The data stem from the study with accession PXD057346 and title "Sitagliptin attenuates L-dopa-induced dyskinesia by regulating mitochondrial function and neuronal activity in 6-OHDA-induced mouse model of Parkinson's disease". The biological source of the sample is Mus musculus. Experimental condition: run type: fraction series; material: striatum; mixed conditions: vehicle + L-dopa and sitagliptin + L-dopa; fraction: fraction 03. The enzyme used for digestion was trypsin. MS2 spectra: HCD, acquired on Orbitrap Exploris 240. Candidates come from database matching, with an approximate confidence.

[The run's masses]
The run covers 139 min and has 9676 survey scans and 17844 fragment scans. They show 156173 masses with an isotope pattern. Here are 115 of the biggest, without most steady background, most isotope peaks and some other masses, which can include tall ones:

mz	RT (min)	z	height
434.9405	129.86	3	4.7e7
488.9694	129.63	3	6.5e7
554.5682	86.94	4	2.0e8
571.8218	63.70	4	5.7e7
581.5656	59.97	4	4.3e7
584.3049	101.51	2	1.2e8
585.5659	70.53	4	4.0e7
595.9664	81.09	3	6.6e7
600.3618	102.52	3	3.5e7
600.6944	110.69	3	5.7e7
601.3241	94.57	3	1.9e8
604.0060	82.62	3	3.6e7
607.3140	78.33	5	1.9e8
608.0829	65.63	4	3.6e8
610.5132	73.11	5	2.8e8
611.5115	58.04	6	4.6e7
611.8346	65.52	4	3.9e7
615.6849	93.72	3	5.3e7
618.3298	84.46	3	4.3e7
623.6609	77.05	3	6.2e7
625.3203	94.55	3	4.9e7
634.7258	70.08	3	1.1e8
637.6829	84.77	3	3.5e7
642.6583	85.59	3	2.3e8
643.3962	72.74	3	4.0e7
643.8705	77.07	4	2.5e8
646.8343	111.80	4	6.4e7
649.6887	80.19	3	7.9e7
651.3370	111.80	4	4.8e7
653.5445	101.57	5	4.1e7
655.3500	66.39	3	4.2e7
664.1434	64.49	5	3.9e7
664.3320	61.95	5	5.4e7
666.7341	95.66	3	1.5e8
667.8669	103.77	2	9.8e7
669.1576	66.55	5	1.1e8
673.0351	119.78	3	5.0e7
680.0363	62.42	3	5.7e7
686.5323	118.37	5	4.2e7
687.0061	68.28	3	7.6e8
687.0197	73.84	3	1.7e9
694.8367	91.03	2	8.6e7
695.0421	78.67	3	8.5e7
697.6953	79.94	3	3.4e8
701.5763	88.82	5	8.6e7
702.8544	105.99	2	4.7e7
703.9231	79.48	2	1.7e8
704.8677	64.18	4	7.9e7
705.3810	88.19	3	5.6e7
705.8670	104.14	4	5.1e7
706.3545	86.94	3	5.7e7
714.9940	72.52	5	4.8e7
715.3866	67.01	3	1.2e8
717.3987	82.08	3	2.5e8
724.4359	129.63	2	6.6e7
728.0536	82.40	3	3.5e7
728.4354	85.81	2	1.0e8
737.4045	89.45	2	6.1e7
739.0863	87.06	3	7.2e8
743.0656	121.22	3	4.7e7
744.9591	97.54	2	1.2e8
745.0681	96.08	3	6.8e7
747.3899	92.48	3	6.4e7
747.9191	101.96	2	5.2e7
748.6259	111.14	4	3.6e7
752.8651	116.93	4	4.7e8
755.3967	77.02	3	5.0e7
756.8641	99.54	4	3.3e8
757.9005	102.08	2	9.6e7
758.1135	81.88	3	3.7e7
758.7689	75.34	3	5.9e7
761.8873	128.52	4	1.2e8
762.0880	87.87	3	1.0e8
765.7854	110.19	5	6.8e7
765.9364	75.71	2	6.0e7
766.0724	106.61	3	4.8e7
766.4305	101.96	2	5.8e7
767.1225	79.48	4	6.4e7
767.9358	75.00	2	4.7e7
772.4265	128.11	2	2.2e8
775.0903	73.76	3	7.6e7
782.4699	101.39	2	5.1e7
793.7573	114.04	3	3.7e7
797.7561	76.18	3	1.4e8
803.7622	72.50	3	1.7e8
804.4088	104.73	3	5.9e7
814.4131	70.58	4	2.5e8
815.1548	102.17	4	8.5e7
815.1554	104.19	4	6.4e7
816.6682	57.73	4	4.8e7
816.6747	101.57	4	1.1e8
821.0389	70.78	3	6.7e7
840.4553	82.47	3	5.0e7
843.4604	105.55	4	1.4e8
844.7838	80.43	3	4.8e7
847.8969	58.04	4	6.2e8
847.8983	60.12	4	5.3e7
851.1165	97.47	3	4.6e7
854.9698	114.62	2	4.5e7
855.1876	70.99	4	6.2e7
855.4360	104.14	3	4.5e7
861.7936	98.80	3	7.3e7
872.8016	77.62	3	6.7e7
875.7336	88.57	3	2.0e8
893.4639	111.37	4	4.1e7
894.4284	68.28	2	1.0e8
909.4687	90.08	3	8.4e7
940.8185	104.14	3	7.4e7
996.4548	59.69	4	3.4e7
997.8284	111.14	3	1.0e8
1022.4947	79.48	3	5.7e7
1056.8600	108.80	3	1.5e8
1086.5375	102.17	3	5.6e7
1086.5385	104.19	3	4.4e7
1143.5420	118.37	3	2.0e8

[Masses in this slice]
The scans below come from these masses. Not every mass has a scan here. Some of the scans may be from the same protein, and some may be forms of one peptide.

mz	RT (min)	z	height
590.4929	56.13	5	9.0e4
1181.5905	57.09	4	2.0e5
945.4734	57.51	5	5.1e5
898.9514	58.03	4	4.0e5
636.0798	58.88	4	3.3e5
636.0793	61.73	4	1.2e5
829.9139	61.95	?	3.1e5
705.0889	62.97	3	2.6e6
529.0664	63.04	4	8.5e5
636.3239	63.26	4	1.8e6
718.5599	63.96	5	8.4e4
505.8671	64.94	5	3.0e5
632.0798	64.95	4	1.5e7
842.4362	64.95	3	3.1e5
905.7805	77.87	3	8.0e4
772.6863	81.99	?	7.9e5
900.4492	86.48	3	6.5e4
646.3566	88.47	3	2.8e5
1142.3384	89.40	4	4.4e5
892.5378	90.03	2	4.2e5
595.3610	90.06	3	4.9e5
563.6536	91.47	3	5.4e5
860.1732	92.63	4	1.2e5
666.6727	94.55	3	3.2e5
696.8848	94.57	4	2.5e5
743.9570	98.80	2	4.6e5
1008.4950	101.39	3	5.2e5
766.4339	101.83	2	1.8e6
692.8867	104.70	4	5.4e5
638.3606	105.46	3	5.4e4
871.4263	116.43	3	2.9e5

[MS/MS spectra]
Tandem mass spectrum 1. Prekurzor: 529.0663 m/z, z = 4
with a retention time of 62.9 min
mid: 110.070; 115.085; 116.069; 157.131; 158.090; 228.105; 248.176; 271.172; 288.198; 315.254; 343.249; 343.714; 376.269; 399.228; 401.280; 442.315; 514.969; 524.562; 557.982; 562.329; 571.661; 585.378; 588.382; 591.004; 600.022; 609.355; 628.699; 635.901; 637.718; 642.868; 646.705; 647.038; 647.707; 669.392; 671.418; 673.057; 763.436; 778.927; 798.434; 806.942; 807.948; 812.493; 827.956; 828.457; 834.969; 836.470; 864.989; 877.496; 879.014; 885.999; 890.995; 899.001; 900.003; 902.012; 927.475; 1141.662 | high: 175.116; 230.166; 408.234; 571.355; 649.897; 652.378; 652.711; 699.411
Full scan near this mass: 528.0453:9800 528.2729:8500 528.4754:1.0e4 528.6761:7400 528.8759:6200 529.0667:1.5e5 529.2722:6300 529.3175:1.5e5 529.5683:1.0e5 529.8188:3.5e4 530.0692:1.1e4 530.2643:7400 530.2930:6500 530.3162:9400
Likeliest peptide: [TMT6plex]-LVEQLK[TMT6plex]EERELLR (0.99)
Source protein: Luc7-like protein 3 (Luc7l3, Q5SUF2)
Peaks accounted for:
158.09 y1-NH3+
175.12 y1+
230.17 cleaved tag
271.17 y2-NH3+
288.20 y2+
315.25 a1+
343.25 b1+
343.71 y5++
399.23 y6-H2O++
401.28 y3+
408.23 y6++
442.32 b2+
514.97 y10+++
524.56 prec-H2O++++
557.98 y11+++
571.36 b3+
571.66 b10+++
585.38 b6++
591.00 y12+++
609.36 b11+++
642.87 y8-NH3++
649.90 b7++
669.39 y5-NH3+
671.42 a4+
699.41 b4+
763.44 y10-NH3++
798.43 y6-NH3+
812.49 b5+
827.96 y11-NH3++
828.46 y11-NH3++ M+1
836.47 y11++
877.50 y12-NH3++
886.00 y12++
927.48 y7-NH3+

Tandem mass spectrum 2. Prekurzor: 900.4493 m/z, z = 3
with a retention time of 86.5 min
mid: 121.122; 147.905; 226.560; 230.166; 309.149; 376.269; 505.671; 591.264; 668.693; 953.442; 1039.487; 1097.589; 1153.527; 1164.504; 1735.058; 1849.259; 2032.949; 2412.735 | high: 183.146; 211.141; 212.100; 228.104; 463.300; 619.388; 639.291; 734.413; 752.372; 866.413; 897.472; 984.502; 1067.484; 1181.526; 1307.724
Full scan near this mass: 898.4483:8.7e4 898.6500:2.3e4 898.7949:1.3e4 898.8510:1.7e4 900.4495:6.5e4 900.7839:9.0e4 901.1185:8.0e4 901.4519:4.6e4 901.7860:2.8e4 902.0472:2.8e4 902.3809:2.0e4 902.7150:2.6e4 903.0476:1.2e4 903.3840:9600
Likeliest peptide: [TMT6plex]-MYDLNSNNPNPIISYDGVSK[TMT6plex] (0.99)
Source protein: Target of rapamycin complex subunit LST8 (Mlst8, Q9DCJ1)
Peaks accounted for:
183.15 int(PI-CO)
211.14 int(PI)
212.10 int(NP)
230.17 cleaved tag
309.15 int(PNP)
376.27 y1+
463.30 y2+
619.39 y4+
639.29 b3+
734.41 y5+
752.37 b4+
866.41 b5+
897.47 y6+
953.44 b6+
984.50 y7+
1039.49 a7+
1067.48 b7+
1097.59 y8+
1153.53 a8+
1164.50 b8-NH3+
1181.53 b8+
1307.72 y10+

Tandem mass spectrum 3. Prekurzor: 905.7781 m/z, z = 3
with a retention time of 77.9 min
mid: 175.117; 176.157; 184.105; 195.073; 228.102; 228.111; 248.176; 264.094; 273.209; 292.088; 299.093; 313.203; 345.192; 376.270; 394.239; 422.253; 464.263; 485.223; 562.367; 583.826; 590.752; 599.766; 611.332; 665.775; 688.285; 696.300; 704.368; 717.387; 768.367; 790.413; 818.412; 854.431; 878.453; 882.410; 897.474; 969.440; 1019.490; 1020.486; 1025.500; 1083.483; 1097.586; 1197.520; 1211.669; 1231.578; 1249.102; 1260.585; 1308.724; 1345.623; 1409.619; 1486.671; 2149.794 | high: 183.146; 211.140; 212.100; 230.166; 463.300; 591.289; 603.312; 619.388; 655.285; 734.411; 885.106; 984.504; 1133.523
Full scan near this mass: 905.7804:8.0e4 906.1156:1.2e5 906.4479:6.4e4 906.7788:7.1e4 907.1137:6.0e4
Relative to scan 2, the neutral mass is about 15.99 Da heavier. Recurring here: that scan's y1+, y2+, y4+, y5+, y6+, y7+ and y8+. Moved by the same mass: scan 2's b3+ to 655.29, b4+ to 768.37, b5+ to 882.41, b6+ to 969.44, b7+ to 1083.48.
Likeliest peptide: [TMT6plex]-M[Oxidation]YDLNSNNPNPIISYDGVSK[TMT6plex] (0.99)
Source protein: Target of rapamycin complex subunit LST8 (Mlst8, Q9DCJ1)
Peaks accounted for:
230.17 cleaved tag
376.27 y1+
463.30 y2+
562.37 y3+
591.29 b3-CH4SO+
619.39 y4+
655.29 b3+
704.37 b4-CH4SO+
717.39 y5-NH3+
734.41 y5+
768.37 b4+
818.41 b5-CH4SO+
882.41 b5+
897.47 y6+
969.44 b6+
984.50 y7+
1083.48 b7+
1097.59 y8+
1133.52 b8-CH4SO+
1197.52 b8+

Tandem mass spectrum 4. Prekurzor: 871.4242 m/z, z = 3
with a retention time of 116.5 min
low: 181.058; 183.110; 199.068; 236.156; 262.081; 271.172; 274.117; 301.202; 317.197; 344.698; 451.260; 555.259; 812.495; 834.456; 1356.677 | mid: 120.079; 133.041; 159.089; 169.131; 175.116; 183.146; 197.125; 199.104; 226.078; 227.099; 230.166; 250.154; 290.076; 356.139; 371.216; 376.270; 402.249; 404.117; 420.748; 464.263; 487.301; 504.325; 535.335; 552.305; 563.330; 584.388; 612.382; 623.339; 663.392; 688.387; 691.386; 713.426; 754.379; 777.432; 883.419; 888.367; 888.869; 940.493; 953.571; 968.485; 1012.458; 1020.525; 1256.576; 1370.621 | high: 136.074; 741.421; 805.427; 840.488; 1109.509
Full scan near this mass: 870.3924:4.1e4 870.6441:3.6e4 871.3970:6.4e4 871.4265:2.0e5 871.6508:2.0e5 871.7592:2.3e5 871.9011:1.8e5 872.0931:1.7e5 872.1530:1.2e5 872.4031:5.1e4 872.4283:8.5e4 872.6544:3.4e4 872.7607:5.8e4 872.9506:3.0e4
Likeliest peptide: [TMT6plex]-ATPIEVLC[Carbamidomethyl]ENFPEEMATYLR (0.99)
Source protein: Casein kinase I isoform gamma-3 (Csnk1g3, Q8C4X2)
Peaks accounted for:
120.08 imm F
133.04 imm C(cam)
136.07 imm Y
175.12 y1+
199.10 int(TP)
227.10 int(PE)
230.17 cleaved tag
262.08 int(C[Carbamidomethyl]E-CO)
271.17 y2-NH3+
274.12 int(LC[Carbamidomethyl])
290.08 int(C[Carbamidomethyl]E)
301.20 b1+
356.14 int(PEE)
402.25 b2+
404.12 int(C[Carbamidomethyl]EN)
451.26 y3+
552.31 y4+
555.26 y9++
584.39 a4+
612.38 b4+
623.34 y5+
713.43 a5+
741.42 b5+
754.38 y6+
812.50 a6+
840.49 b6+
883.42 y7+
953.57 b7+
1012.46 y8+
1109.51 y9+
1256.58 y10+
1356.68 b10+
1370.62 y11+

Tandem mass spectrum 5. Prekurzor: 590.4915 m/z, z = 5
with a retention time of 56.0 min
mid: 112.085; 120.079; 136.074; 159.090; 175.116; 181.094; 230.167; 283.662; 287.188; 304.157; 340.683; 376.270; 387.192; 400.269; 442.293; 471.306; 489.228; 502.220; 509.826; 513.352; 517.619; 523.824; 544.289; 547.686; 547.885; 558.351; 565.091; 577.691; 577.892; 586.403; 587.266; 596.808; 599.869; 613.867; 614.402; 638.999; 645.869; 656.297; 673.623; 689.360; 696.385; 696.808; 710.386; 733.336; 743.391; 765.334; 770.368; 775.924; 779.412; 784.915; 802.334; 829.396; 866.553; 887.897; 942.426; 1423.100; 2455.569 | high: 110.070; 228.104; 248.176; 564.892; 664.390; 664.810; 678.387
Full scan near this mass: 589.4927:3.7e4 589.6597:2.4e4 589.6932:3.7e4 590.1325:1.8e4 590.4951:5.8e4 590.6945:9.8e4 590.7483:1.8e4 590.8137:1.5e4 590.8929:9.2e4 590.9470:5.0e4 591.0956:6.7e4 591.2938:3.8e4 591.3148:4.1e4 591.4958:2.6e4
Likeliest peptide: [TMT6plex]-GLLTIRYPM[Oxidation]EHGVVRDWNDM[Oxidation]ER (0.99)
Source protein: Beta-centractin (Actr1b, Q8R5C5)
Peaks accounted for:
110.07 imm H
112.09 imm R-NH3
136.07 imm Y
159.09 imm W
175.12 y1+
230.17 cleaved tag
287.19 b1+
304.16 y2+
387.19 y3-CH4SO+
400.27 b2+
442.29 b6++
502.22 y4-CH4SO+
513.35 b3+
523.82 b7++
577.69 prec-CH4SO^5
577.89 prec-CH4SO^5 M+1
586.40 a4+
614.40 b4+
645.87 b9++
664.81 y11-CH4SO++
696.81 y11++
710.39 b10++
733.34 y12-CH4SO++
765.33 y12++
802.33 y6-CH4SO+
866.55 b6-NH3+

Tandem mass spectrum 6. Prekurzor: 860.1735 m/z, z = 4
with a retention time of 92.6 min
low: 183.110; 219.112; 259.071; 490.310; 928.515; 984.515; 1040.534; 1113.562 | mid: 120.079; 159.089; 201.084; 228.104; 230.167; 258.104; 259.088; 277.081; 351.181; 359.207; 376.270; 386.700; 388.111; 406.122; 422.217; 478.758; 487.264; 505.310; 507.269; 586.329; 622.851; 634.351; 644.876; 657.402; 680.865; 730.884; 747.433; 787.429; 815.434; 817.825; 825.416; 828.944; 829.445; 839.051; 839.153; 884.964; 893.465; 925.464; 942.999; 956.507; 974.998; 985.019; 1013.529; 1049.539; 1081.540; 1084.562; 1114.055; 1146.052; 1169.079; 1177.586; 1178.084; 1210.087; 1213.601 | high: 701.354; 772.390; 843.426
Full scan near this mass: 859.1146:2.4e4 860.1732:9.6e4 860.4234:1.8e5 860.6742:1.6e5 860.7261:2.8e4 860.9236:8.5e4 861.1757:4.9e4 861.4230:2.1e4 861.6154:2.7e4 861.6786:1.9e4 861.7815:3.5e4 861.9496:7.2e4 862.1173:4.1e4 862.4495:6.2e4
Likeliest peptide: [TMT6plex]-EQVDAALGAEEM[Oxidation]VEM[Oxidation]LTDRNLNLEEK[TMT6plex] (0.99)
Source protein: Dynactin subunit 1 (Dctn1, O08788)
Peaks accounted for:
201.08 int(AE)
230.17 cleaved tag
258.10 int(DAA)
259.07 int(EM[Oxidation]-H2O)
259.09 int(EE)
277.08 int(EM[Oxidation])
359.21 b1+
376.27 y1+
388.11 int(EEM[Oxidation]-H2O)
406.12 int(EEM[Oxidation])
487.26 b2+
505.31 y2+
586.33 b3+
622.85 y8++
634.35 y3+
701.35 b4+
730.88 y10++
747.43 y4+
772.39 b5+
787.43 y11++
815.43 a6+
825.42 b6-H2O+
843.43 b6+
893.47 y13-CH4SO++
925.46 y13++
928.52 a7+
943.00 y14-CH4SO++
956.51 b7+
975.00 y14++
1013.53 b8+
1084.56 b9+
1213.60 b10+

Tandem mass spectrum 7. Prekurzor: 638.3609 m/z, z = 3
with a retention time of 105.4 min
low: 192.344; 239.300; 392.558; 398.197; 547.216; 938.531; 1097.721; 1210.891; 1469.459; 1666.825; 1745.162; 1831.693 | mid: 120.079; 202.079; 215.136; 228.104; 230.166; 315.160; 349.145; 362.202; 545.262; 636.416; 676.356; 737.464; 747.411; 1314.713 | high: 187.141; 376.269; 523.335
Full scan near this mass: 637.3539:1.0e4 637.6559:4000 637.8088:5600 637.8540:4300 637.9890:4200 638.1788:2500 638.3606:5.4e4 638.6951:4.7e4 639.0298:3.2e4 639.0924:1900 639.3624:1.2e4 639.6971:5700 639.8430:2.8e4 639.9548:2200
Likeliest peptide: TLFSNIVLSGGSTLFK[TMT6plex] (0.90)
Source protein: Beta-centractin (Actr1b, Q8R5C5) (or a close relative)
Peaks accounted for:
120.08 imm F
187.14 a2+
202.08 int(SN)
215.14 b2+
230.17 cleaved tag
315.16 int(SNI)
349.15 int(FSN)
362.20 b3+
376.27 y1+
523.34 y2+
545.26 b5-H2O+
636.42 y3+
676.36 b6+
737.46 y4+
938.53 y7+

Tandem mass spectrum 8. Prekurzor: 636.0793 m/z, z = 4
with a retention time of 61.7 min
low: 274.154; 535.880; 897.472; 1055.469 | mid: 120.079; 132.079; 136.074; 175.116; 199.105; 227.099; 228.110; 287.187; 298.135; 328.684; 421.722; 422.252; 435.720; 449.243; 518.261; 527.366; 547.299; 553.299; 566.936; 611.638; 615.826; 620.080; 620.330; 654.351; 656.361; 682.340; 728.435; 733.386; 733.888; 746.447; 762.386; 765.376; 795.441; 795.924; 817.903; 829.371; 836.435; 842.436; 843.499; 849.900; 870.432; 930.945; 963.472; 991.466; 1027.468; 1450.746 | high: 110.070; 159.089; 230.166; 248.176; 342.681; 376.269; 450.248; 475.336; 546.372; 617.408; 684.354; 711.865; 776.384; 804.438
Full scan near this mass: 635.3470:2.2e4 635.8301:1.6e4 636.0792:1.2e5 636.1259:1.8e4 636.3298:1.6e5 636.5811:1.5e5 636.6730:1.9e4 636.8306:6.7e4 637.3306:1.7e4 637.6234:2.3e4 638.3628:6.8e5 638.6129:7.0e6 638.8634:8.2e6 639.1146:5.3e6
Likeliest peptide: [TMT6plex]-GYPHWPARIDEM[Oxidation]PEAAVK[TMT6plex] (0.99)
Source protein: Hepatoma-derived growth factor (Hdgf, P51859)
Peaks accounted for:
110.07 imm H
136.07 imm Y
159.09 imm W
199.11 int(PE-CO)
227.10 int(PE)
230.17 cleaved tag
287.19 b1+
298.14 int(PEA)
342.68 b4++
376.27 y1+
422.25 y6++
435.72 b5++
450.25 b2+
475.34 y2+
546.37 y3+
547.30 b3+
553.30 int(PARID)
566.94 b12+++
617.41 y4+
620.08 prec-CH4SO++++
620.33 prec-CH4SO++++ M+1
654.35 b9++
656.36 a4+
682.34 int(PARIDE)
684.35 b4+
711.87 b10++
728.44 y5-H2O+
746.45 y5+
776.38 b11++
804.44 y13-CH4SO++
836.44 y13++
842.44 a5+
843.50 y6+
849.90 b12++
870.43 b5+

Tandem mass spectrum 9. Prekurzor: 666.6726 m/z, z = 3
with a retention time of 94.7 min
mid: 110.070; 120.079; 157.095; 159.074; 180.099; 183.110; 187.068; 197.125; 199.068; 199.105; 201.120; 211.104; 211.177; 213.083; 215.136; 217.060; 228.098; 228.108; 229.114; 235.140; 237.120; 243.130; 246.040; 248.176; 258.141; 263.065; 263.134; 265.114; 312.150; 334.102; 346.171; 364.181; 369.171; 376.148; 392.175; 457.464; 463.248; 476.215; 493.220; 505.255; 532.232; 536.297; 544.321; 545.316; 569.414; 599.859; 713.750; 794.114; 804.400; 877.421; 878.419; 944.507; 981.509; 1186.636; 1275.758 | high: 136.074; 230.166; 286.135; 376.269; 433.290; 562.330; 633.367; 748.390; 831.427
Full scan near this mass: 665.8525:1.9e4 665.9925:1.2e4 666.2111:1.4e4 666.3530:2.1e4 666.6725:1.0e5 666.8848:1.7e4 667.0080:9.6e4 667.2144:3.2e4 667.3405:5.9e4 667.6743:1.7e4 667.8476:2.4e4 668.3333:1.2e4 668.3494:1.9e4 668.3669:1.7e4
Likeliest peptide: VGEVTYVELLM[Oxidation]DAEGK[TMT6plex] (0.99)
Source protein: Heterogeneous nuclear ribonucleoprotein M (Hnrnpm, Q9D0E1)
Peaks accounted for:
136.07 imm Y
157.10 b2+
159.07 int(GE-CO)
183.11 int(VT-H2O)
187.07 int(GE)
201.12 int(VT)
211.10 int(EV-H2O)
215.14 int(EL-CO)
229.11 int(EV)
230.17 cleaved tag
235.14 int(YV-CO)
237.12 int(TY-CO)
243.13 int(EL)
258.14 a3+
263.07 int(M[Oxidation]D)
263.13 int(YV)
265.11 int(TY)
286.14 b3+
334.10 int(M[Oxidation]DA)
346.17 int(VTY-H2O)
364.18 int(VTY)
376.15 int(LM[Oxidation]D)
376.27 y1+
392.18 int(YVE)
433.29 y2+
463.25 int(VTYV)
493.22 int(EVTY)
505.26 int(YVEL)
544.32 y3-H2O+
562.33 y3+
633.37 y4+
831.43 y6-CH4SO+
877.42 b8+
878.42 b8+ M+1
944.51 y7-CH4SO+
1186.64 y9-CH4SO+

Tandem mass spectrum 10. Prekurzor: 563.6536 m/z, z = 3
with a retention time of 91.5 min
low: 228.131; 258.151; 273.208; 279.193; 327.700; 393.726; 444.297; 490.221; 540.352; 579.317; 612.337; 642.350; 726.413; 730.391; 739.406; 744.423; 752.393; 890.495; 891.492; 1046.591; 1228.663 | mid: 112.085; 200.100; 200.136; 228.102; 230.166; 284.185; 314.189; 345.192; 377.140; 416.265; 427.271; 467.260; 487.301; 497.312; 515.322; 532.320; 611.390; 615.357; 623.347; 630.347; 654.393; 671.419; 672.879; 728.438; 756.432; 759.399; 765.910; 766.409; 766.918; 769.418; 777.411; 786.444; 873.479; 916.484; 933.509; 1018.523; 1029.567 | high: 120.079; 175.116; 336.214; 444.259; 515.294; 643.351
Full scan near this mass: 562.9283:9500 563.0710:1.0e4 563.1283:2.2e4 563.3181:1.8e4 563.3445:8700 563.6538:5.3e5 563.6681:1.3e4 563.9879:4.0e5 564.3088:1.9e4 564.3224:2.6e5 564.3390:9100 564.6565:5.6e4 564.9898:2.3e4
Likeliest peptide: [TMT6plex]-DVAQIFN[Deamidated]NILRR (0.99)
Source protein: Calcium-binding protein 39 (Cab39, Q06138)
Peaks accounted for:
112.09 imm R-NH3
120.08 imm F
175.12 y1+
200.10 int(AQ)
200.14 int(NI-CO)
228.13 int(NI)
230.17 cleaved tag
279.19 y4++
314.19 y2-NH3+
327.70 y5-NH3++
336.21 y5++
345.19 b1+
377.14 int(FN[Deamidated]N)
393.73 y6++
416.27 a2+
427.27 y3-NH3+
444.26 b2+
444.30 y3+
467.26 y7++
487.30 a3+
490.22 int(IFN[Deamidated]N)
497.31 int(NILR)
515.29 b3+
540.35 y4-NH3+
579.32 y9-NH3++
615.36 a4+
623.35 y10++
643.35 b4+
654.39 y5-NH3+
671.42 y5+
672.88 y11++
728.44 a5+
739.41 b5-NH3+
756.43 b5+
769.42 y6-NH3+
786.44 y6+
916.48 y7-NH3+
933.51 y7+
1018.52 b7+
1029.57 y8-NH3+
1046.59 y8+
1228.66 y10-NH3+

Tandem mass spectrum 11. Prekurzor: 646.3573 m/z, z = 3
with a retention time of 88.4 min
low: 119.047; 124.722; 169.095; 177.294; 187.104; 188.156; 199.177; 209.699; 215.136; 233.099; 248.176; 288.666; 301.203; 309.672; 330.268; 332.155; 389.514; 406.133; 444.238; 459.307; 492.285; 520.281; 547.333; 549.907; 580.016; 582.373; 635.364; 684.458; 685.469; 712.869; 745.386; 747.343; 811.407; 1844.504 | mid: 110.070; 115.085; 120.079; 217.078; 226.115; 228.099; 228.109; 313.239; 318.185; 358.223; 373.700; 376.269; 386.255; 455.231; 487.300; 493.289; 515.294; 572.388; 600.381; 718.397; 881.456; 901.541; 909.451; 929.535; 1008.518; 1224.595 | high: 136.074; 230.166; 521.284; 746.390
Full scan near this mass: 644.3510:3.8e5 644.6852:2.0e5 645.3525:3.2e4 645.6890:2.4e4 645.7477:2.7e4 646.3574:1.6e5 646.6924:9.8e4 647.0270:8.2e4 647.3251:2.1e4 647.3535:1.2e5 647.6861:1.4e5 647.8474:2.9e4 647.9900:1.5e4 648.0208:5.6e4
Likeliest peptide: unassigned

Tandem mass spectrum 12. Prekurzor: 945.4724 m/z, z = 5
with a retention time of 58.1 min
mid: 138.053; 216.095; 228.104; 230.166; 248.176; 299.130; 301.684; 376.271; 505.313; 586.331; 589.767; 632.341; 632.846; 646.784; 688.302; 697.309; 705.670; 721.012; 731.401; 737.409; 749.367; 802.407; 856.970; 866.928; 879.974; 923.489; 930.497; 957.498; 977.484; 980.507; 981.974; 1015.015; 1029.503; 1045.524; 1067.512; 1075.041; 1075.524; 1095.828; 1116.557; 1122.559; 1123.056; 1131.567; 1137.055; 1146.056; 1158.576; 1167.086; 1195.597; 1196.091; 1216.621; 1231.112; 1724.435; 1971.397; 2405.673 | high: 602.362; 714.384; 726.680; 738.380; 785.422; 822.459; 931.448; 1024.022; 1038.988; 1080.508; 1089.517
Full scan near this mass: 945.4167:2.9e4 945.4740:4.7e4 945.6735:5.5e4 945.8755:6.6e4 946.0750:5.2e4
Likeliest peptide: [TMT6plex]-AGVEAGAPPGRAPDQEETNTLVANTSNSN[Deamidated]GLK[TMT6plex]ADQAEPEK[TMT6plex] via the M+1 peak (0.90)
Source protein: Proton-coupled zinc antiporter SLC30A1 (Slc30a1, Q60738)
Peaks accounted for:
216.10 int(TN)
230.17 cleaved tag
301.68 y3++
376.27 y1+
505.31 y2+
586.33 b4+
602.36 y3+
632.34 b12++
632.85 b12++ M+1
714.38 b6+
731.40 y4+
737.41 y9++
738.38 b14++
785.42 b7+
802.41 b15++
822.46 y11++
866.93 b16++
879.97 y12++
923.49 y13++
930.50 y6+
931.45 b17++
980.51 y14++
981.97 b18++
1015.02 y15-H2O++
1024.02 y15++
1038.99 b19++
1045.52 y7+
1080.51 b20-H2O++
1089.52 b20++
1116.56 y8+
1122.56 y17-H2O++
1123.06 y17-NH3++
1131.57 y17++
1137.06 b21-H2O++
1146.06 b21++
1158.58 y18-NH3++
1167.09 y18++
1195.60 b22++
1196.09 b22++ M+1
1216.62 y19++
1231.11 b23++

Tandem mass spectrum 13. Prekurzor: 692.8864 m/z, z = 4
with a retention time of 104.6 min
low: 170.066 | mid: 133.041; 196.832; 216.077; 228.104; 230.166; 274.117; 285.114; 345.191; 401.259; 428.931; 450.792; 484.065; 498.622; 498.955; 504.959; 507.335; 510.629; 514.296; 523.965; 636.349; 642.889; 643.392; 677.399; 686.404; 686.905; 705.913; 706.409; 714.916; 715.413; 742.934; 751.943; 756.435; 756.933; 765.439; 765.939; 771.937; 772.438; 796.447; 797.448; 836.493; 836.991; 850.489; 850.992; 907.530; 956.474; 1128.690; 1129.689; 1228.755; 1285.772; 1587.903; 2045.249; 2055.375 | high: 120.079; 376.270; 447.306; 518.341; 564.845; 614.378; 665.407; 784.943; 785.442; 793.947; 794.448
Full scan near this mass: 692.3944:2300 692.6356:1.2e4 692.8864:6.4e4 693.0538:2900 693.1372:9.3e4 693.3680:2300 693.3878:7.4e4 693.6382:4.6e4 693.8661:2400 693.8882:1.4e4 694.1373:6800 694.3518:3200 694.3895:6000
Likeliest peptide: [TMT6plex]-DK[TMT6plex]VVLDVGSGTGILC[Carbamidomethyl]MFAAK[TMT6plex] (0.99)
Source protein: Isoform 2 of Protein arginine N-methyltransferase 1 (Prmt1, Q9JIF0-2) (or a close relative)
Peaks accounted for:
120.08 imm F
133.04 imm C(cam)
230.17 cleaved tag
274.12 int(LC[Carbamidomethyl])
345.19 b1+
376.27 y1+
401.26 b3++
447.31 y2+
450.79 b4++
507.34 b5++
518.34 y3+
564.85 b6++
614.38 b7++
642.89 b8++
643.39 b8++ M+1
665.41 y4+
677.40 b9-H2O++
686.40 b9++
686.91 b9++ M+1
705.91 b10-H2O++
706.41 b10-NH3++
714.92 b10++
715.41 b10++ M+1
756.44 b11-H2O++
756.93 b11-H2O++ M+1
765.44 b11++
765.94 b11++ M+1
784.94 b12-H2O++
785.44 b12-NH3++
793.95 b12++
794.45 b12++ M+1
796.45 y5+
850.49 b13++
850.99 b13++ M+1
956.47 y6+
1128.69 b6+
1129.69 b6+ M+1

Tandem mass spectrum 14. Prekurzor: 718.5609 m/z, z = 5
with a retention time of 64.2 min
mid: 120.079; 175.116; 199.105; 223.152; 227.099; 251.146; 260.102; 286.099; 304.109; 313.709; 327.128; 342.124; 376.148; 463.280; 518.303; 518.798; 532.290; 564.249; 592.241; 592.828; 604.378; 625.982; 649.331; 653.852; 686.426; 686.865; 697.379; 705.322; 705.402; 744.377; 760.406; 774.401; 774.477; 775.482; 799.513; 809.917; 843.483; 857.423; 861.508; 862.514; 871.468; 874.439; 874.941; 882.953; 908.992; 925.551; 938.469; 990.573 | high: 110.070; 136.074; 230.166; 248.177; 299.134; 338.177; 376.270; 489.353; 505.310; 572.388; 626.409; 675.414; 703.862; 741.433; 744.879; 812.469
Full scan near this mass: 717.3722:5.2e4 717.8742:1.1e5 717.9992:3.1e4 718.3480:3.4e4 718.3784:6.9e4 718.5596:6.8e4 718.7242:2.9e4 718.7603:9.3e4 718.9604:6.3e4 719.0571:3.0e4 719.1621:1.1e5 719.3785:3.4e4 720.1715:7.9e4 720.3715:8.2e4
Likeliest peptide: [TMT6plex]-YYQHLYSIHLAEQPEDSTMQLADHIK[TMT6plex] (0.99)
Source protein: Dynactin subunit 1 (Dctn1, O08788)
Peaks accounted for:
110.07 imm H
136.07 imm Y
199.11 int(PE-CO)
223.15 int(HL-CO)
227.10 int(PE)
230.17 cleaved tag
251.15 int(HL)
260.10 int(MQ)
286.10 int(DST-H2O)
304.11 int(DST)
313.71 y3++
338.18 int(SIH)
342.12 int(PED)
376.27 y1+
463.28 y6++
489.35 y2+
518.30 y7-H2O++
518.80 y7-NH3++
592.83 y8++
625.98 b13+++
626.41 y3+
649.33 b8++
686.87 y10++
741.43 y4+
744.38 y11++
744.88 y11++ M+1
774.40 b10++
809.92 b11++
812.47 y5+
857.42 y13++
874.44 b12++
874.94 b12++ M+1
925.55 y6+
938.47 b13++

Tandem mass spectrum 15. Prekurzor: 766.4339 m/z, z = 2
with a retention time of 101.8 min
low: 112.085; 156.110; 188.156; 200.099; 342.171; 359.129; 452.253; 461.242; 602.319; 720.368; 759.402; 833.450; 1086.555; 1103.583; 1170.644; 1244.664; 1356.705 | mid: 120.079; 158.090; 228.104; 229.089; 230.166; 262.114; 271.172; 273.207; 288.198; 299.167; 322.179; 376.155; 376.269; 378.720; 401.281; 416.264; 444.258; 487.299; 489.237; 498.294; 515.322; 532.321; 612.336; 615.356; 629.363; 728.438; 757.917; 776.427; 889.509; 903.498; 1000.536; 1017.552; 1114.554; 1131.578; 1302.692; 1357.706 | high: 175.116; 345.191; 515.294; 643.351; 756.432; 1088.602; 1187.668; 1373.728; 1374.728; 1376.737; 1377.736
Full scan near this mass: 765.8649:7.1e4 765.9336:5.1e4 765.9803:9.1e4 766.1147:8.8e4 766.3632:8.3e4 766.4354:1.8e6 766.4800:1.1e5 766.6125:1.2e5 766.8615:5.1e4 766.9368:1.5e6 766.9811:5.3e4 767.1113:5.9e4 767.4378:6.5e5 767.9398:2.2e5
Against scan 10, the neutral mass is about 157.09 Da lighter. Recurring here: scan 10's b1+, b2+, b3+, b4+, b5+ and y1+. Shifted by that mass: scan 10's y6+ to 629.36 (y5+ here), y7+ to 776.43 (y6+ here), y8+ to 889.51 (y7+ here).
Likeliest peptide: [TMT6plex]-DVAQIFNNILR (0.99)
Source protein: Calcium-binding protein 39 (Cab39, Q06138)
Peaks accounted for:
112.09 imm R-NH3
120.08 imm F
158.09 y1-NH3+
175.12 y1+
200.10 int(AQ)
229.09 int(NN)
230.17 cleaved tag
262.11 int(FN)
271.17 y2-NH3+
288.20 y2+
299.17 int(VAQ)
342.17 int(NNI)
345.19 b1+
376.16 int(FNN)
401.28 y3+
416.26 a2+
444.26 b2+
487.30 a3+
489.24 int(IFNN)
498.29 y4-NH3+
515.29 b3+
515.32 y4+
612.34 y5-NH3+
615.36 a4+
629.36 y5+
643.35 b4+
728.44 a5+
756.43 b5+
757.92 prec-NH3++
759.40 y6-NH3+
776.43 y6+
889.51 y7+
903.50 b6+
1000.54 y8-NH3+
1088.60 y9+
1103.58 a8+
1114.55 b8-NH3+
1131.58 b8+
1170.64 y10-NH3+
1187.67 y10+
1244.66 b9+

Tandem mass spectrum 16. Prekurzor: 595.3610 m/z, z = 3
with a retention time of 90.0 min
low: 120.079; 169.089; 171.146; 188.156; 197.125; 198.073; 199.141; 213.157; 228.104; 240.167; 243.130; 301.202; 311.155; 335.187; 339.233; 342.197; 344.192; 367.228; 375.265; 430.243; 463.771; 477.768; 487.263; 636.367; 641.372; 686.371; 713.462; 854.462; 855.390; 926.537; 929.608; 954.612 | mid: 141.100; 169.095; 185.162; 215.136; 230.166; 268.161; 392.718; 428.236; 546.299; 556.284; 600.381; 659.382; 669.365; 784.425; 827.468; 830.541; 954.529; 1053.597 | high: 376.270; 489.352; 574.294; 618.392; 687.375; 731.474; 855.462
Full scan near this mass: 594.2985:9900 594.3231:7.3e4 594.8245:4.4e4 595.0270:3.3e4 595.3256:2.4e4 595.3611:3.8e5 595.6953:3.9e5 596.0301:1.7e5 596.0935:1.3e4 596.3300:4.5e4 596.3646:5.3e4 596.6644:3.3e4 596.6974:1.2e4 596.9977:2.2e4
Likeliest peptide: [TMT6plex]-AEGSLPAVVIEIK[TMT6plex] (0.99)
Source protein: Proton-coupled zinc antiporter SLC30A1 (Slc30a1, Q60738)
Peaks accounted for:
141.10 int(PA-CO)
169.10 int(PA)
171.15 int(VV-CO)
185.16 int(VI-CO)
199.14 int(VV)
213.16 int(VI)
215.14 int(IE-CO)
230.17 cleaved tag
243.13 int(IE)
268.16 int(PAV)
301.20 b1+
342.20 int(VIE)
367.23 int(PAVV)
376.27 y1+
430.24 b2+
487.26 b3+
489.35 y2+
546.30 a4+
556.28 b4-H2O+
574.29 b4+
600.38 y3-H2O+
618.39 y3+
659.38 a5+
669.37 b5-H2O+
687.38 b5+
713.46 y4-H2O+
731.47 y4+
784.43 b6+
827.47 a7+
830.54 y5+
855.46 b7+
926.54 a8+
929.61 y6+
954.53 b8+
1053.60 b9+

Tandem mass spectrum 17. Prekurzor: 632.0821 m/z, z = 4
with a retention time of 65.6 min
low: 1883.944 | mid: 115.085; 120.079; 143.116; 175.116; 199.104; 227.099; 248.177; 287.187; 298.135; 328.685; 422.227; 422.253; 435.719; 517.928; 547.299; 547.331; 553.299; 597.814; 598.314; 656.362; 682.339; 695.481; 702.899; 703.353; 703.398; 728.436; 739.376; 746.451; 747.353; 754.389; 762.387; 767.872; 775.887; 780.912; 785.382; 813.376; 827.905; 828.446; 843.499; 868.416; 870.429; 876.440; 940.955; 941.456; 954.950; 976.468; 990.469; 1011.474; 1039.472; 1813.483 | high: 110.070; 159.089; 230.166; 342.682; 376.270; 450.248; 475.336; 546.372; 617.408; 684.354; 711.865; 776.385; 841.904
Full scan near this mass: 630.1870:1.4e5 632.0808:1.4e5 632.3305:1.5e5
Compared with scan 8, the neutral mass is about 15.99 Da lighter. Shared peaks include that scan's b11++, y1+, y2+, y3+, y4+, y5+, y6+ and y6++. Moved by the same mass, divided by the ion's charge: that scan's b12++ to 841.90, y13++ to 828.45.
Likeliest peptide: [TMT6plex]-GYPHWPARIDEMPEAAVK[TMT6plex] (0.99)
Source protein: Hepatoma-derived growth factor (Hdgf, P51859)
Peaks accounted for:
110.07 imm H
159.09 imm W
199.10 int(PE-CO)
227.10 int(PE)
230.17 cleaved tag
287.19 b1+
298.14 int(PEA)
342.68 b4++
376.27 y1+
422.25 y6++
435.72 b5++
450.25 b2+
475.34 y2+
517.93 b11+++
546.37 y3+
547.30 b3+
553.30 int(PARID)
597.81 b8++
598.31 b8++ M+1
617.41 y4+
656.36 a4+
682.34 int(PARIDE)
684.35 b4+
703.35 b10-NH3++
711.87 b10++
728.44 y5-H2O+
746.45 y5+
767.87 b11-NH3++
776.39 b11++
828.45 y13++
841.90 b12++
843.50 y6+
870.43 b5+
954.95 b14++
990.47 b15++

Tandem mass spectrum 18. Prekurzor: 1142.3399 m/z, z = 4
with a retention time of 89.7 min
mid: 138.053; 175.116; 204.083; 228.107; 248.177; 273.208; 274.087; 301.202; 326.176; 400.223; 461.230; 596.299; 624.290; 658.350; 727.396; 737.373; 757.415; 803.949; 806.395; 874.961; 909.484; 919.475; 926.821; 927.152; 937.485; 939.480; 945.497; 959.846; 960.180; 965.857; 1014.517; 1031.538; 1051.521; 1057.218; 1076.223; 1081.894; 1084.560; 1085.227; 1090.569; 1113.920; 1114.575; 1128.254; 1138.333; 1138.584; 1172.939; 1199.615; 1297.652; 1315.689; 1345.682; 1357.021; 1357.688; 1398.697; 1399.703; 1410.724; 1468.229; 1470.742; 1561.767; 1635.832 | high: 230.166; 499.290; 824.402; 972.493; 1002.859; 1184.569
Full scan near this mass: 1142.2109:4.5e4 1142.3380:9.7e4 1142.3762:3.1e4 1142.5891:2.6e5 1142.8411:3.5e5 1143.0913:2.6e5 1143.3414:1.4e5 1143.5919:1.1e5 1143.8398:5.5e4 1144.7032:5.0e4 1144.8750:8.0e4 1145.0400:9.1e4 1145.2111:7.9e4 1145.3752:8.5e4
Likeliest peptide: [TMT6plex]-AC[Carbamidomethyl]YLSINPQK[TMT6plex]DEALETEK[TMT6plex]VQYTLPDGSTLDVGPAR (0.99)
Source protein: Beta-centractin (Actr1b, Q8R5C5)
Peaks accounted for:
175.12 y1+
230.17 cleaved tag
273.21 a1+
301.20 b1+
326.18 y3-NH3+
400.22 y4+
461.23 b2+
499.29 y5+
596.30 a3+
624.29 b3+
727.40 y7+
737.37 b4+
806.40 b5-H2O+
824.40 b5+
874.96 b11++
919.48 b6-H2O+
926.82 b18+++
927.15 b18+++ M+1
937.49 b6+
939.48 b12++
959.85 b19+++
960.18 b19+++ M+1
972.49 y10+
1031.54 b14++
1051.52 b7+
1090.57 b22+++
1128.25 b23+++
1184.57 y12+
1297.65 y13+
1398.70 y14+
1399.70 y14+ M+1
1561.77 y15+

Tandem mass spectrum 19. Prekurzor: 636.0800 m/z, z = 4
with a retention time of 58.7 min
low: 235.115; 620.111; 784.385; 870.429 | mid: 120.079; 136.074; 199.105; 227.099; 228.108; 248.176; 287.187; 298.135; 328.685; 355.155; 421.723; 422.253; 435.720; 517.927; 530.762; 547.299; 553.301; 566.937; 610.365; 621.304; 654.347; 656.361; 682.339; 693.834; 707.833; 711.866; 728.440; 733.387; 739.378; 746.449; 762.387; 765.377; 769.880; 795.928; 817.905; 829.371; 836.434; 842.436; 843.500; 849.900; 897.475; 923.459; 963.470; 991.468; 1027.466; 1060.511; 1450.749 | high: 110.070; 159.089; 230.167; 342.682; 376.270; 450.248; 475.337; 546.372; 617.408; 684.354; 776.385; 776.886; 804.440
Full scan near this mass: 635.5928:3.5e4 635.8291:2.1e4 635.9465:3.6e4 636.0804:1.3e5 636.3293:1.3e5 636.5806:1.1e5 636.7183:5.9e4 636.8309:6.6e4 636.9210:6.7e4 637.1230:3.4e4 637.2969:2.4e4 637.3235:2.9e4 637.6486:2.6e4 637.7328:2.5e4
The same precursor as scan 8, but 3 min earlier. Shared peaks include scan 8's y1+, y2+, y3+, y4+, y5+, y6+, y6++ and y13++.
Likeliest peptide: [TMT6plex]-GYPHWPARIDEM[Oxidation]PEAAVK[TMT6plex] (0.99)
Source protein: Hepatoma-derived growth factor (Hdgf, P51859)
Peaks accounted for:
110.07 imm H
136.07 imm Y
159.09 imm W
199.11 int(PE-CO)
227.10 int(PE)
230.17 cleaved tag
235.12 int(PH)
287.19 b1+
298.14 int(PEA)
342.68 b4++
376.27 y1+
422.25 y6++
435.72 b5++
450.25 b2+
475.34 y2+
517.93 b11+++
546.37 y3+
547.30 b3+
553.30 int(PARID)
566.94 b12+++
617.41 y4+
654.35 b9++
656.36 a4+
682.34 int(PARIDE)
684.35 b4+
711.87 b10++
728.44 y5-H2O+
746.45 y5+
776.39 b11++
776.89 b11++ M+1
804.44 y13-CH4SO++
836.43 y13++
842.44 a5+
843.50 y6+
849.90 b12++
870.43 b5+

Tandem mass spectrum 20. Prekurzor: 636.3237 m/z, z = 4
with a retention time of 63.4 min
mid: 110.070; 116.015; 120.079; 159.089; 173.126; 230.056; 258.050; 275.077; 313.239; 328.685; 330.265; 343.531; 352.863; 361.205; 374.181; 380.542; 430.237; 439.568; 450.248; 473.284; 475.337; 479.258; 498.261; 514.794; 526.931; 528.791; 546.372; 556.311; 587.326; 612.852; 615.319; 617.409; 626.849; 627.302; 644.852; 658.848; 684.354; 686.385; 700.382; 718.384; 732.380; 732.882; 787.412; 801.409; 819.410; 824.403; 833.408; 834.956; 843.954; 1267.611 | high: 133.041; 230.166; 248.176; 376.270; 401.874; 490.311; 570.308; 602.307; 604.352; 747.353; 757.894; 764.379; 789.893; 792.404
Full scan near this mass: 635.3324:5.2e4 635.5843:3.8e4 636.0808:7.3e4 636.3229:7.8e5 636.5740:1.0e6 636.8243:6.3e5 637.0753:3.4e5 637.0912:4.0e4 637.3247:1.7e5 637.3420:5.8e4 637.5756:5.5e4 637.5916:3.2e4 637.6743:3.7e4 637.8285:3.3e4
Likeliest peptide: [TMT6plex]-MHESMK[TMT6plex]LFDSIC[Carbamidomethyl]NNK[TMT6plex] via the M+1 peak (0.85)
Peaks accounted for:
110.07 imm H
120.08 imm F
133.04 imm C(cam)
230.17 cleaved tag
361.21 b1+
374.18 y4-NH3++
376.27 y1+
473.28 y2-NH3+
490.31 y2+
498.26 b2+
587.33 y3-NH3+
604.35 y3+
627.30 b3+
747.35 y4-NH3+
764.38 y4+
824.40 b10-NH3++

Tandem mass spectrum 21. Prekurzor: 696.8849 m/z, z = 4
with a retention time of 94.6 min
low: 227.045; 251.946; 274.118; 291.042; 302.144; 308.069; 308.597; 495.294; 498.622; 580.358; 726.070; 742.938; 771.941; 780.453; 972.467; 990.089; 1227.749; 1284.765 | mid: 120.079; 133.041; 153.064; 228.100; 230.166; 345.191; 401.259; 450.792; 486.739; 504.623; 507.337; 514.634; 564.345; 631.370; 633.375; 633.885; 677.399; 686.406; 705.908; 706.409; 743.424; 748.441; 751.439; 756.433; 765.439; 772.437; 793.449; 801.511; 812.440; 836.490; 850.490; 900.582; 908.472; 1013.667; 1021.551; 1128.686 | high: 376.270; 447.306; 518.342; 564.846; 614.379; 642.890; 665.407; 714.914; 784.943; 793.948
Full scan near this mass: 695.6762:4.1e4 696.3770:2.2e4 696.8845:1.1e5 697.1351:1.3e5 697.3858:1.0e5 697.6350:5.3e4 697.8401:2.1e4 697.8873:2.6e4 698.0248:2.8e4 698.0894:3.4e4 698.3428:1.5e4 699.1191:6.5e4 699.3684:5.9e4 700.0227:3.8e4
Against scan 13, the neutral mass is about 15.99 Da heavier. The peaks in common include that scan's b10++, b11++, b12++, b13++, y1+, y2+, y3+ and y4+. Shifted by that mass: that scan's y5+ to 812.44, y6+ to 972.47.
Likeliest peptide: [TMT6plex]-DK[TMT6plex]VVLDVGSGTGILC[Carbamidomethyl]M[Oxidation]FAAK[TMT6plex] (0.99)
Source protein: Isoform 2 of Protein arginine N-methyltransferase 1 (Prmt1, Q9JIF0-2) (or a close relative)
Peaks accounted for:
120.08 imm F
133.04 imm C(cam)
230.17 cleaved tag
274.12 int(LC[Carbamidomethyl])
308.07 int(C[Carbamidomethyl]M[Oxidation])
345.19 b1+
376.27 y1+
401.26 b3++
447.31 y2+
450.79 b4++
486.74 y6++
507.34 b5++
518.34 y3+
564.85 b6++
614.38 b7++
633.89 b8-H2O++
642.89 b8++
665.41 y4+
677.40 b9-H2O++
686.41 b9++
705.91 b10-H2O++
706.41 b10-NH3++
714.91 b10++
748.44 y5-CH4SO+
756.43 b11-H2O++
765.44 b11++
784.94 b12-H2O++
793.95 b12++
801.51 b3+
812.44 y5+
850.49 b13++
900.58 b4+
908.47 y6-CH4SO+
972.47 y6+
1013.67 b5+
1021.55 y7-CH4SO+
1128.69 b6+
1227.75 b7+
1284.77 b8+

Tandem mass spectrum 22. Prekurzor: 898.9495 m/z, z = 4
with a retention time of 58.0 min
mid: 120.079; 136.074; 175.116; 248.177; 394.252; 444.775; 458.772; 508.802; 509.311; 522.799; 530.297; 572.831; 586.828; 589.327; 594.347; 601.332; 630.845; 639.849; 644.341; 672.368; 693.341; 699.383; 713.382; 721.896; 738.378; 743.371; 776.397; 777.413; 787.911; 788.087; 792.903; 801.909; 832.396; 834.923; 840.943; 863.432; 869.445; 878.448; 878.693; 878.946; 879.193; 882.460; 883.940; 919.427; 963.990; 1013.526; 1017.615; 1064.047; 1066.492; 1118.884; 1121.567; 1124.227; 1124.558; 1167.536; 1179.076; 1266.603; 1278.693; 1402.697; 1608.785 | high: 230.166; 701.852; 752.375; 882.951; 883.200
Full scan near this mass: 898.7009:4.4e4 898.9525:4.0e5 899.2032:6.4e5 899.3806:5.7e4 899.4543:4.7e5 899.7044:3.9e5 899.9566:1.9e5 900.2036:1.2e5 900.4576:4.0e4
Likeliest peptide: [TMT6plex]-AK[TMT6plex]EEQQDDTVYM[Oxidation]GK[TMT6plex]VTFSC[Carbamidomethyl]AAGLGQR (0.99)
Source protein: Dynactin subunit 1 (Dctn1, O08788)
Peaks accounted for:
120.08 imm F
136.07 imm Y
175.12 y1+
230.17 cleaved tag
394.25 b3++
458.77 b4++
522.80 b5++
530.30 y5+
586.83 b6++
601.33 y6+
644.34 b7++
672.37 y7+
693.34 b8-NH3++
701.85 b8++
743.37 b9-H2O++
752.38 b9++
776.40 b14+++
792.90 b10-H2O++
801.91 b10++
832.40 y8+
840.94 y14++
882.95 prec-CH4SO++++
883.20 prec-CH4SO++++ M+1
919.43 y9+
1066.49 y10+
1167.54 y11+
1266.60 y12+
1402.70 b8+
1608.79 b23-NH3++

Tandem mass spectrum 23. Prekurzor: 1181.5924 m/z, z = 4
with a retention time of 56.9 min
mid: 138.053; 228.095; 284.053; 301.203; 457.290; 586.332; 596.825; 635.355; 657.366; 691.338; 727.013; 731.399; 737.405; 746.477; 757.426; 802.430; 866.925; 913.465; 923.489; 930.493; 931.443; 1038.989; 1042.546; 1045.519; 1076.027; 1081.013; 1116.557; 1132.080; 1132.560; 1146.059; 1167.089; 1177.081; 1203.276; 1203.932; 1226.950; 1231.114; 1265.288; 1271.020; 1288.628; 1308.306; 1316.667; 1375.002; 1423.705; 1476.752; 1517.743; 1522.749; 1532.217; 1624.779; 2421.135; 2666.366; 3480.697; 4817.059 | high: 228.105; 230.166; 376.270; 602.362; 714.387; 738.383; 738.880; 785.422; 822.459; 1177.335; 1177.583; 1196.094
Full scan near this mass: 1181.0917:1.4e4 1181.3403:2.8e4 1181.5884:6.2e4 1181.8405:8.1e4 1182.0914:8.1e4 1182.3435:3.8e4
Likeliest peptide: [TMT6plex]-AGVEAGAPPGRAPDQEETNTLVANTSNSN[Deamidated]GLK[TMT6plex]ADQAEPEK[TMT6plex] via the M+1 peak (0.65); alternatively [TMT6plex]-AGVEAGAPPGRAPDQEETNTLVAN[Deamidated]TSNSN[Deamidated]GLK[TMT6plex]ADQAEPEK[TMT6plex] (0.15); alternatively [TMT6plex]-AGVEAGAPPGRAPDQEETNTLVAN[Deamidated]TSNSNGLK[TMT6plex]ADQAEPEK[TMT6plex] via the M+1 peak (0.05)
Either deamidation, or the instrument picked a heavier isotope.
Source protein: Proton-coupled zinc antiporter SLC30A1 (Slc30a1, Q60738)
Peaks accounted for (top candidate):
230.17 cleaved tag
301.20 b1+
376.27 y1+
457.29 b3+
586.33 b4+
596.83 b11++
602.36 y3+
657.37 b5+
714.39 b6+
731.40 y4+
737.41 y9++
738.38 b14++
738.88 b14++ M+1
757.43 a7+
785.42 b7+
802.43 y5+
822.46 y11++
866.93 b16++
913.47 y6-NH3+
923.49 y13++
930.49 y6+
931.44 b17++
1038.99 b19++
1045.52 y7+
1081.01 b20-NH3++
1116.56 y8+
1146.06 b21++
1167.09 y18++
1177.08 prec-NH3++++
1177.34 prec-NH3++++ M+1
1177.58 prec-NH3++++ M+2
1231.11 b23++

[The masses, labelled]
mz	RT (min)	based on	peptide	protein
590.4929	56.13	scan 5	[TMT6plex]-GLLTIRYPM[Oxidation]EHGVVRDWNDM[Oxidation]ER	Actr1b
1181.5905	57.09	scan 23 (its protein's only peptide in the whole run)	[TMT6plex]-AGVEAGAPPGRAPDQEETNTLVANTSNSN[Deamidated]GLK[TMT6plex]ADQAEPEK[TMT6plex] via the M+1 peak (uncertain)	Slc30a1 (rests on one peptide)
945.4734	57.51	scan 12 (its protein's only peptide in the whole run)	[TMT6plex]-AGVEAGAPPGRAPDQEETNTLVANTSNSN[Deamidated]GLK[TMT6plex]ADQAEPEK[TMT6plex] via the M+1 peak	Slc30a1 (rests on one peptide)
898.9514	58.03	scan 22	[TMT6plex]-AK[TMT6plex]EEQQDDTVYM[Oxidation]GK[TMT6plex]VTFSC[Carbamidomethyl]AAGLGQR	Dctn1
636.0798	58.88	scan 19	[TMT6plex]-GYPHWPARIDEM[Oxidation]PEAAVK[TMT6plex]	Hdgf
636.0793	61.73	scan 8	[TMT6plex]-GYPHWPARIDEM[Oxidation]PEAAVK[TMT6plex]	Hdgf
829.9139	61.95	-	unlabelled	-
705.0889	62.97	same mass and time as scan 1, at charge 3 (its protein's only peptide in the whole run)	[TMT6plex]-LVEQLK[TMT6plex]EERELLR	Luc7l3 (rests on one peptide)
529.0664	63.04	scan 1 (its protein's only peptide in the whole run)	[TMT6plex]-LVEQLK[TMT6plex]EERELLR	Luc7l3 (rests on one peptide)
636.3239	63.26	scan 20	[TMT6plex]-MHESMK[TMT6plex]LFDSIC[Carbamidomethyl]NNK[TMT6plex] via the M+1 peak	-
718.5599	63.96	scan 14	[TMT6plex]-YYQHLYSIHLAEQPEDSTMQLADHIK[TMT6plex]	Dctn1
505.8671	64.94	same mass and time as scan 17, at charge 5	[TMT6plex]-GYPHWPARIDEMPEAAVK[TMT6plex]	Hdgf
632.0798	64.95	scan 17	[TMT6plex]-GYPHWPARIDEMPEAAVK[TMT6plex]	Hdgf
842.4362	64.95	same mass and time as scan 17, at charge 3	[TMT6plex]-GYPHWPARIDEMPEAAVK[TMT6plex]	Hdgf
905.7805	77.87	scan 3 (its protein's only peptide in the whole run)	[TMT6plex]-M[Oxidation]YDLNSNNPNPIISYDGVSK[TMT6plex]	Mlst8 (rests on one peptide)
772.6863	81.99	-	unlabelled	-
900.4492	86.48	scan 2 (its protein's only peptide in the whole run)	[TMT6plex]-MYDLNSNNPNPIISYDGVSK[TMT6plex]	Mlst8 (rests on one peptide)
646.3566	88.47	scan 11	unlabelled	-
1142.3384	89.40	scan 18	[TMT6plex]-AC[Carbamidomethyl]YLSINPQK[TMT6plex]DEALETEK[TMT6plex]VQYTLPDGSTLDVGPAR	Actr1b
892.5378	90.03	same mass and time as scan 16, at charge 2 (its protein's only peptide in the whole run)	[TMT6plex]-AEGSLPAVVIEIK[TMT6plex]	Slc30a1 (rests on one peptide)
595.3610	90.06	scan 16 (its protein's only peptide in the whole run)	[TMT6plex]-AEGSLPAVVIEIK[TMT6plex]	Slc30a1 (rests on one peptide)
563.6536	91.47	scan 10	[TMT6plex]-DVAQIFN[Deamidated]NILRR	Cab39
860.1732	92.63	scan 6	[TMT6plex]-EQVDAALGAEEM[Oxidation]VEM[Oxidation]LTDRNLNLEEK[TMT6plex]	Dctn1
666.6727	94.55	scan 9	VGEVTYVELLM[Oxidation]DAEGK[TMT6plex]	Hnrnpm
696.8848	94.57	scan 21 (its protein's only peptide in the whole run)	[TMT6plex]-DK[TMT6plex]VVLDVGSGTGILC[Carbamidomethyl]M[Oxidation]FAAK[TMT6plex]	Prmt1 (or a close relative) (rests on one peptide)
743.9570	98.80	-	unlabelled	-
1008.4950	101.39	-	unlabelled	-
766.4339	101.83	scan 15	[TMT6plex]-DVAQIFNNILR	Cab39
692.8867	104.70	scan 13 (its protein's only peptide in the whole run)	[TMT6plex]-DK[TMT6plex]VVLDVGSGTGILC[Carbamidomethyl]MFAAK[TMT6plex]	Prmt1 (or a close relative) (rests on one peptide)
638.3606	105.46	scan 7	TLFSNIVLSGGSTLFK[TMT6plex]	Actr1b (or a close relative)
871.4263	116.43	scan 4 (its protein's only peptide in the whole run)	[TMT6plex]-ATPIEVLC[Carbamidomethyl]ENFPEEMATYLR	Csnk1g3 (rests on one peptide)

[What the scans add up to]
- Scans 5, 7 and 18: 3 peptides of Beta-centractin (Actr1b, Q8R5C5). These scans cover residues 67-88, 221-255 and 293-308 of its 376 residues. 1 of the peptides could also come from a close relative.
- Scans 6, 14 and 22: 3 peptides of Dynactin subunit 1 (Dctn1, O08788). These scans cover residues 428-453, 726-751 and 1237-1262 of its 1281 residues.
- Scans 10 and 15: 2 peptides of Calcium-binding protein 39 (Cab39, Q06138). These scans cover residues 97-108 of its 341 residues.
- Scans 12, 16 and 23: 2 peptides of Proton-coupled zinc antiporter SLC30A1 (Slc30a1, Q60738). These scans cover residues 167-206 and 480-492 of its 503 residues.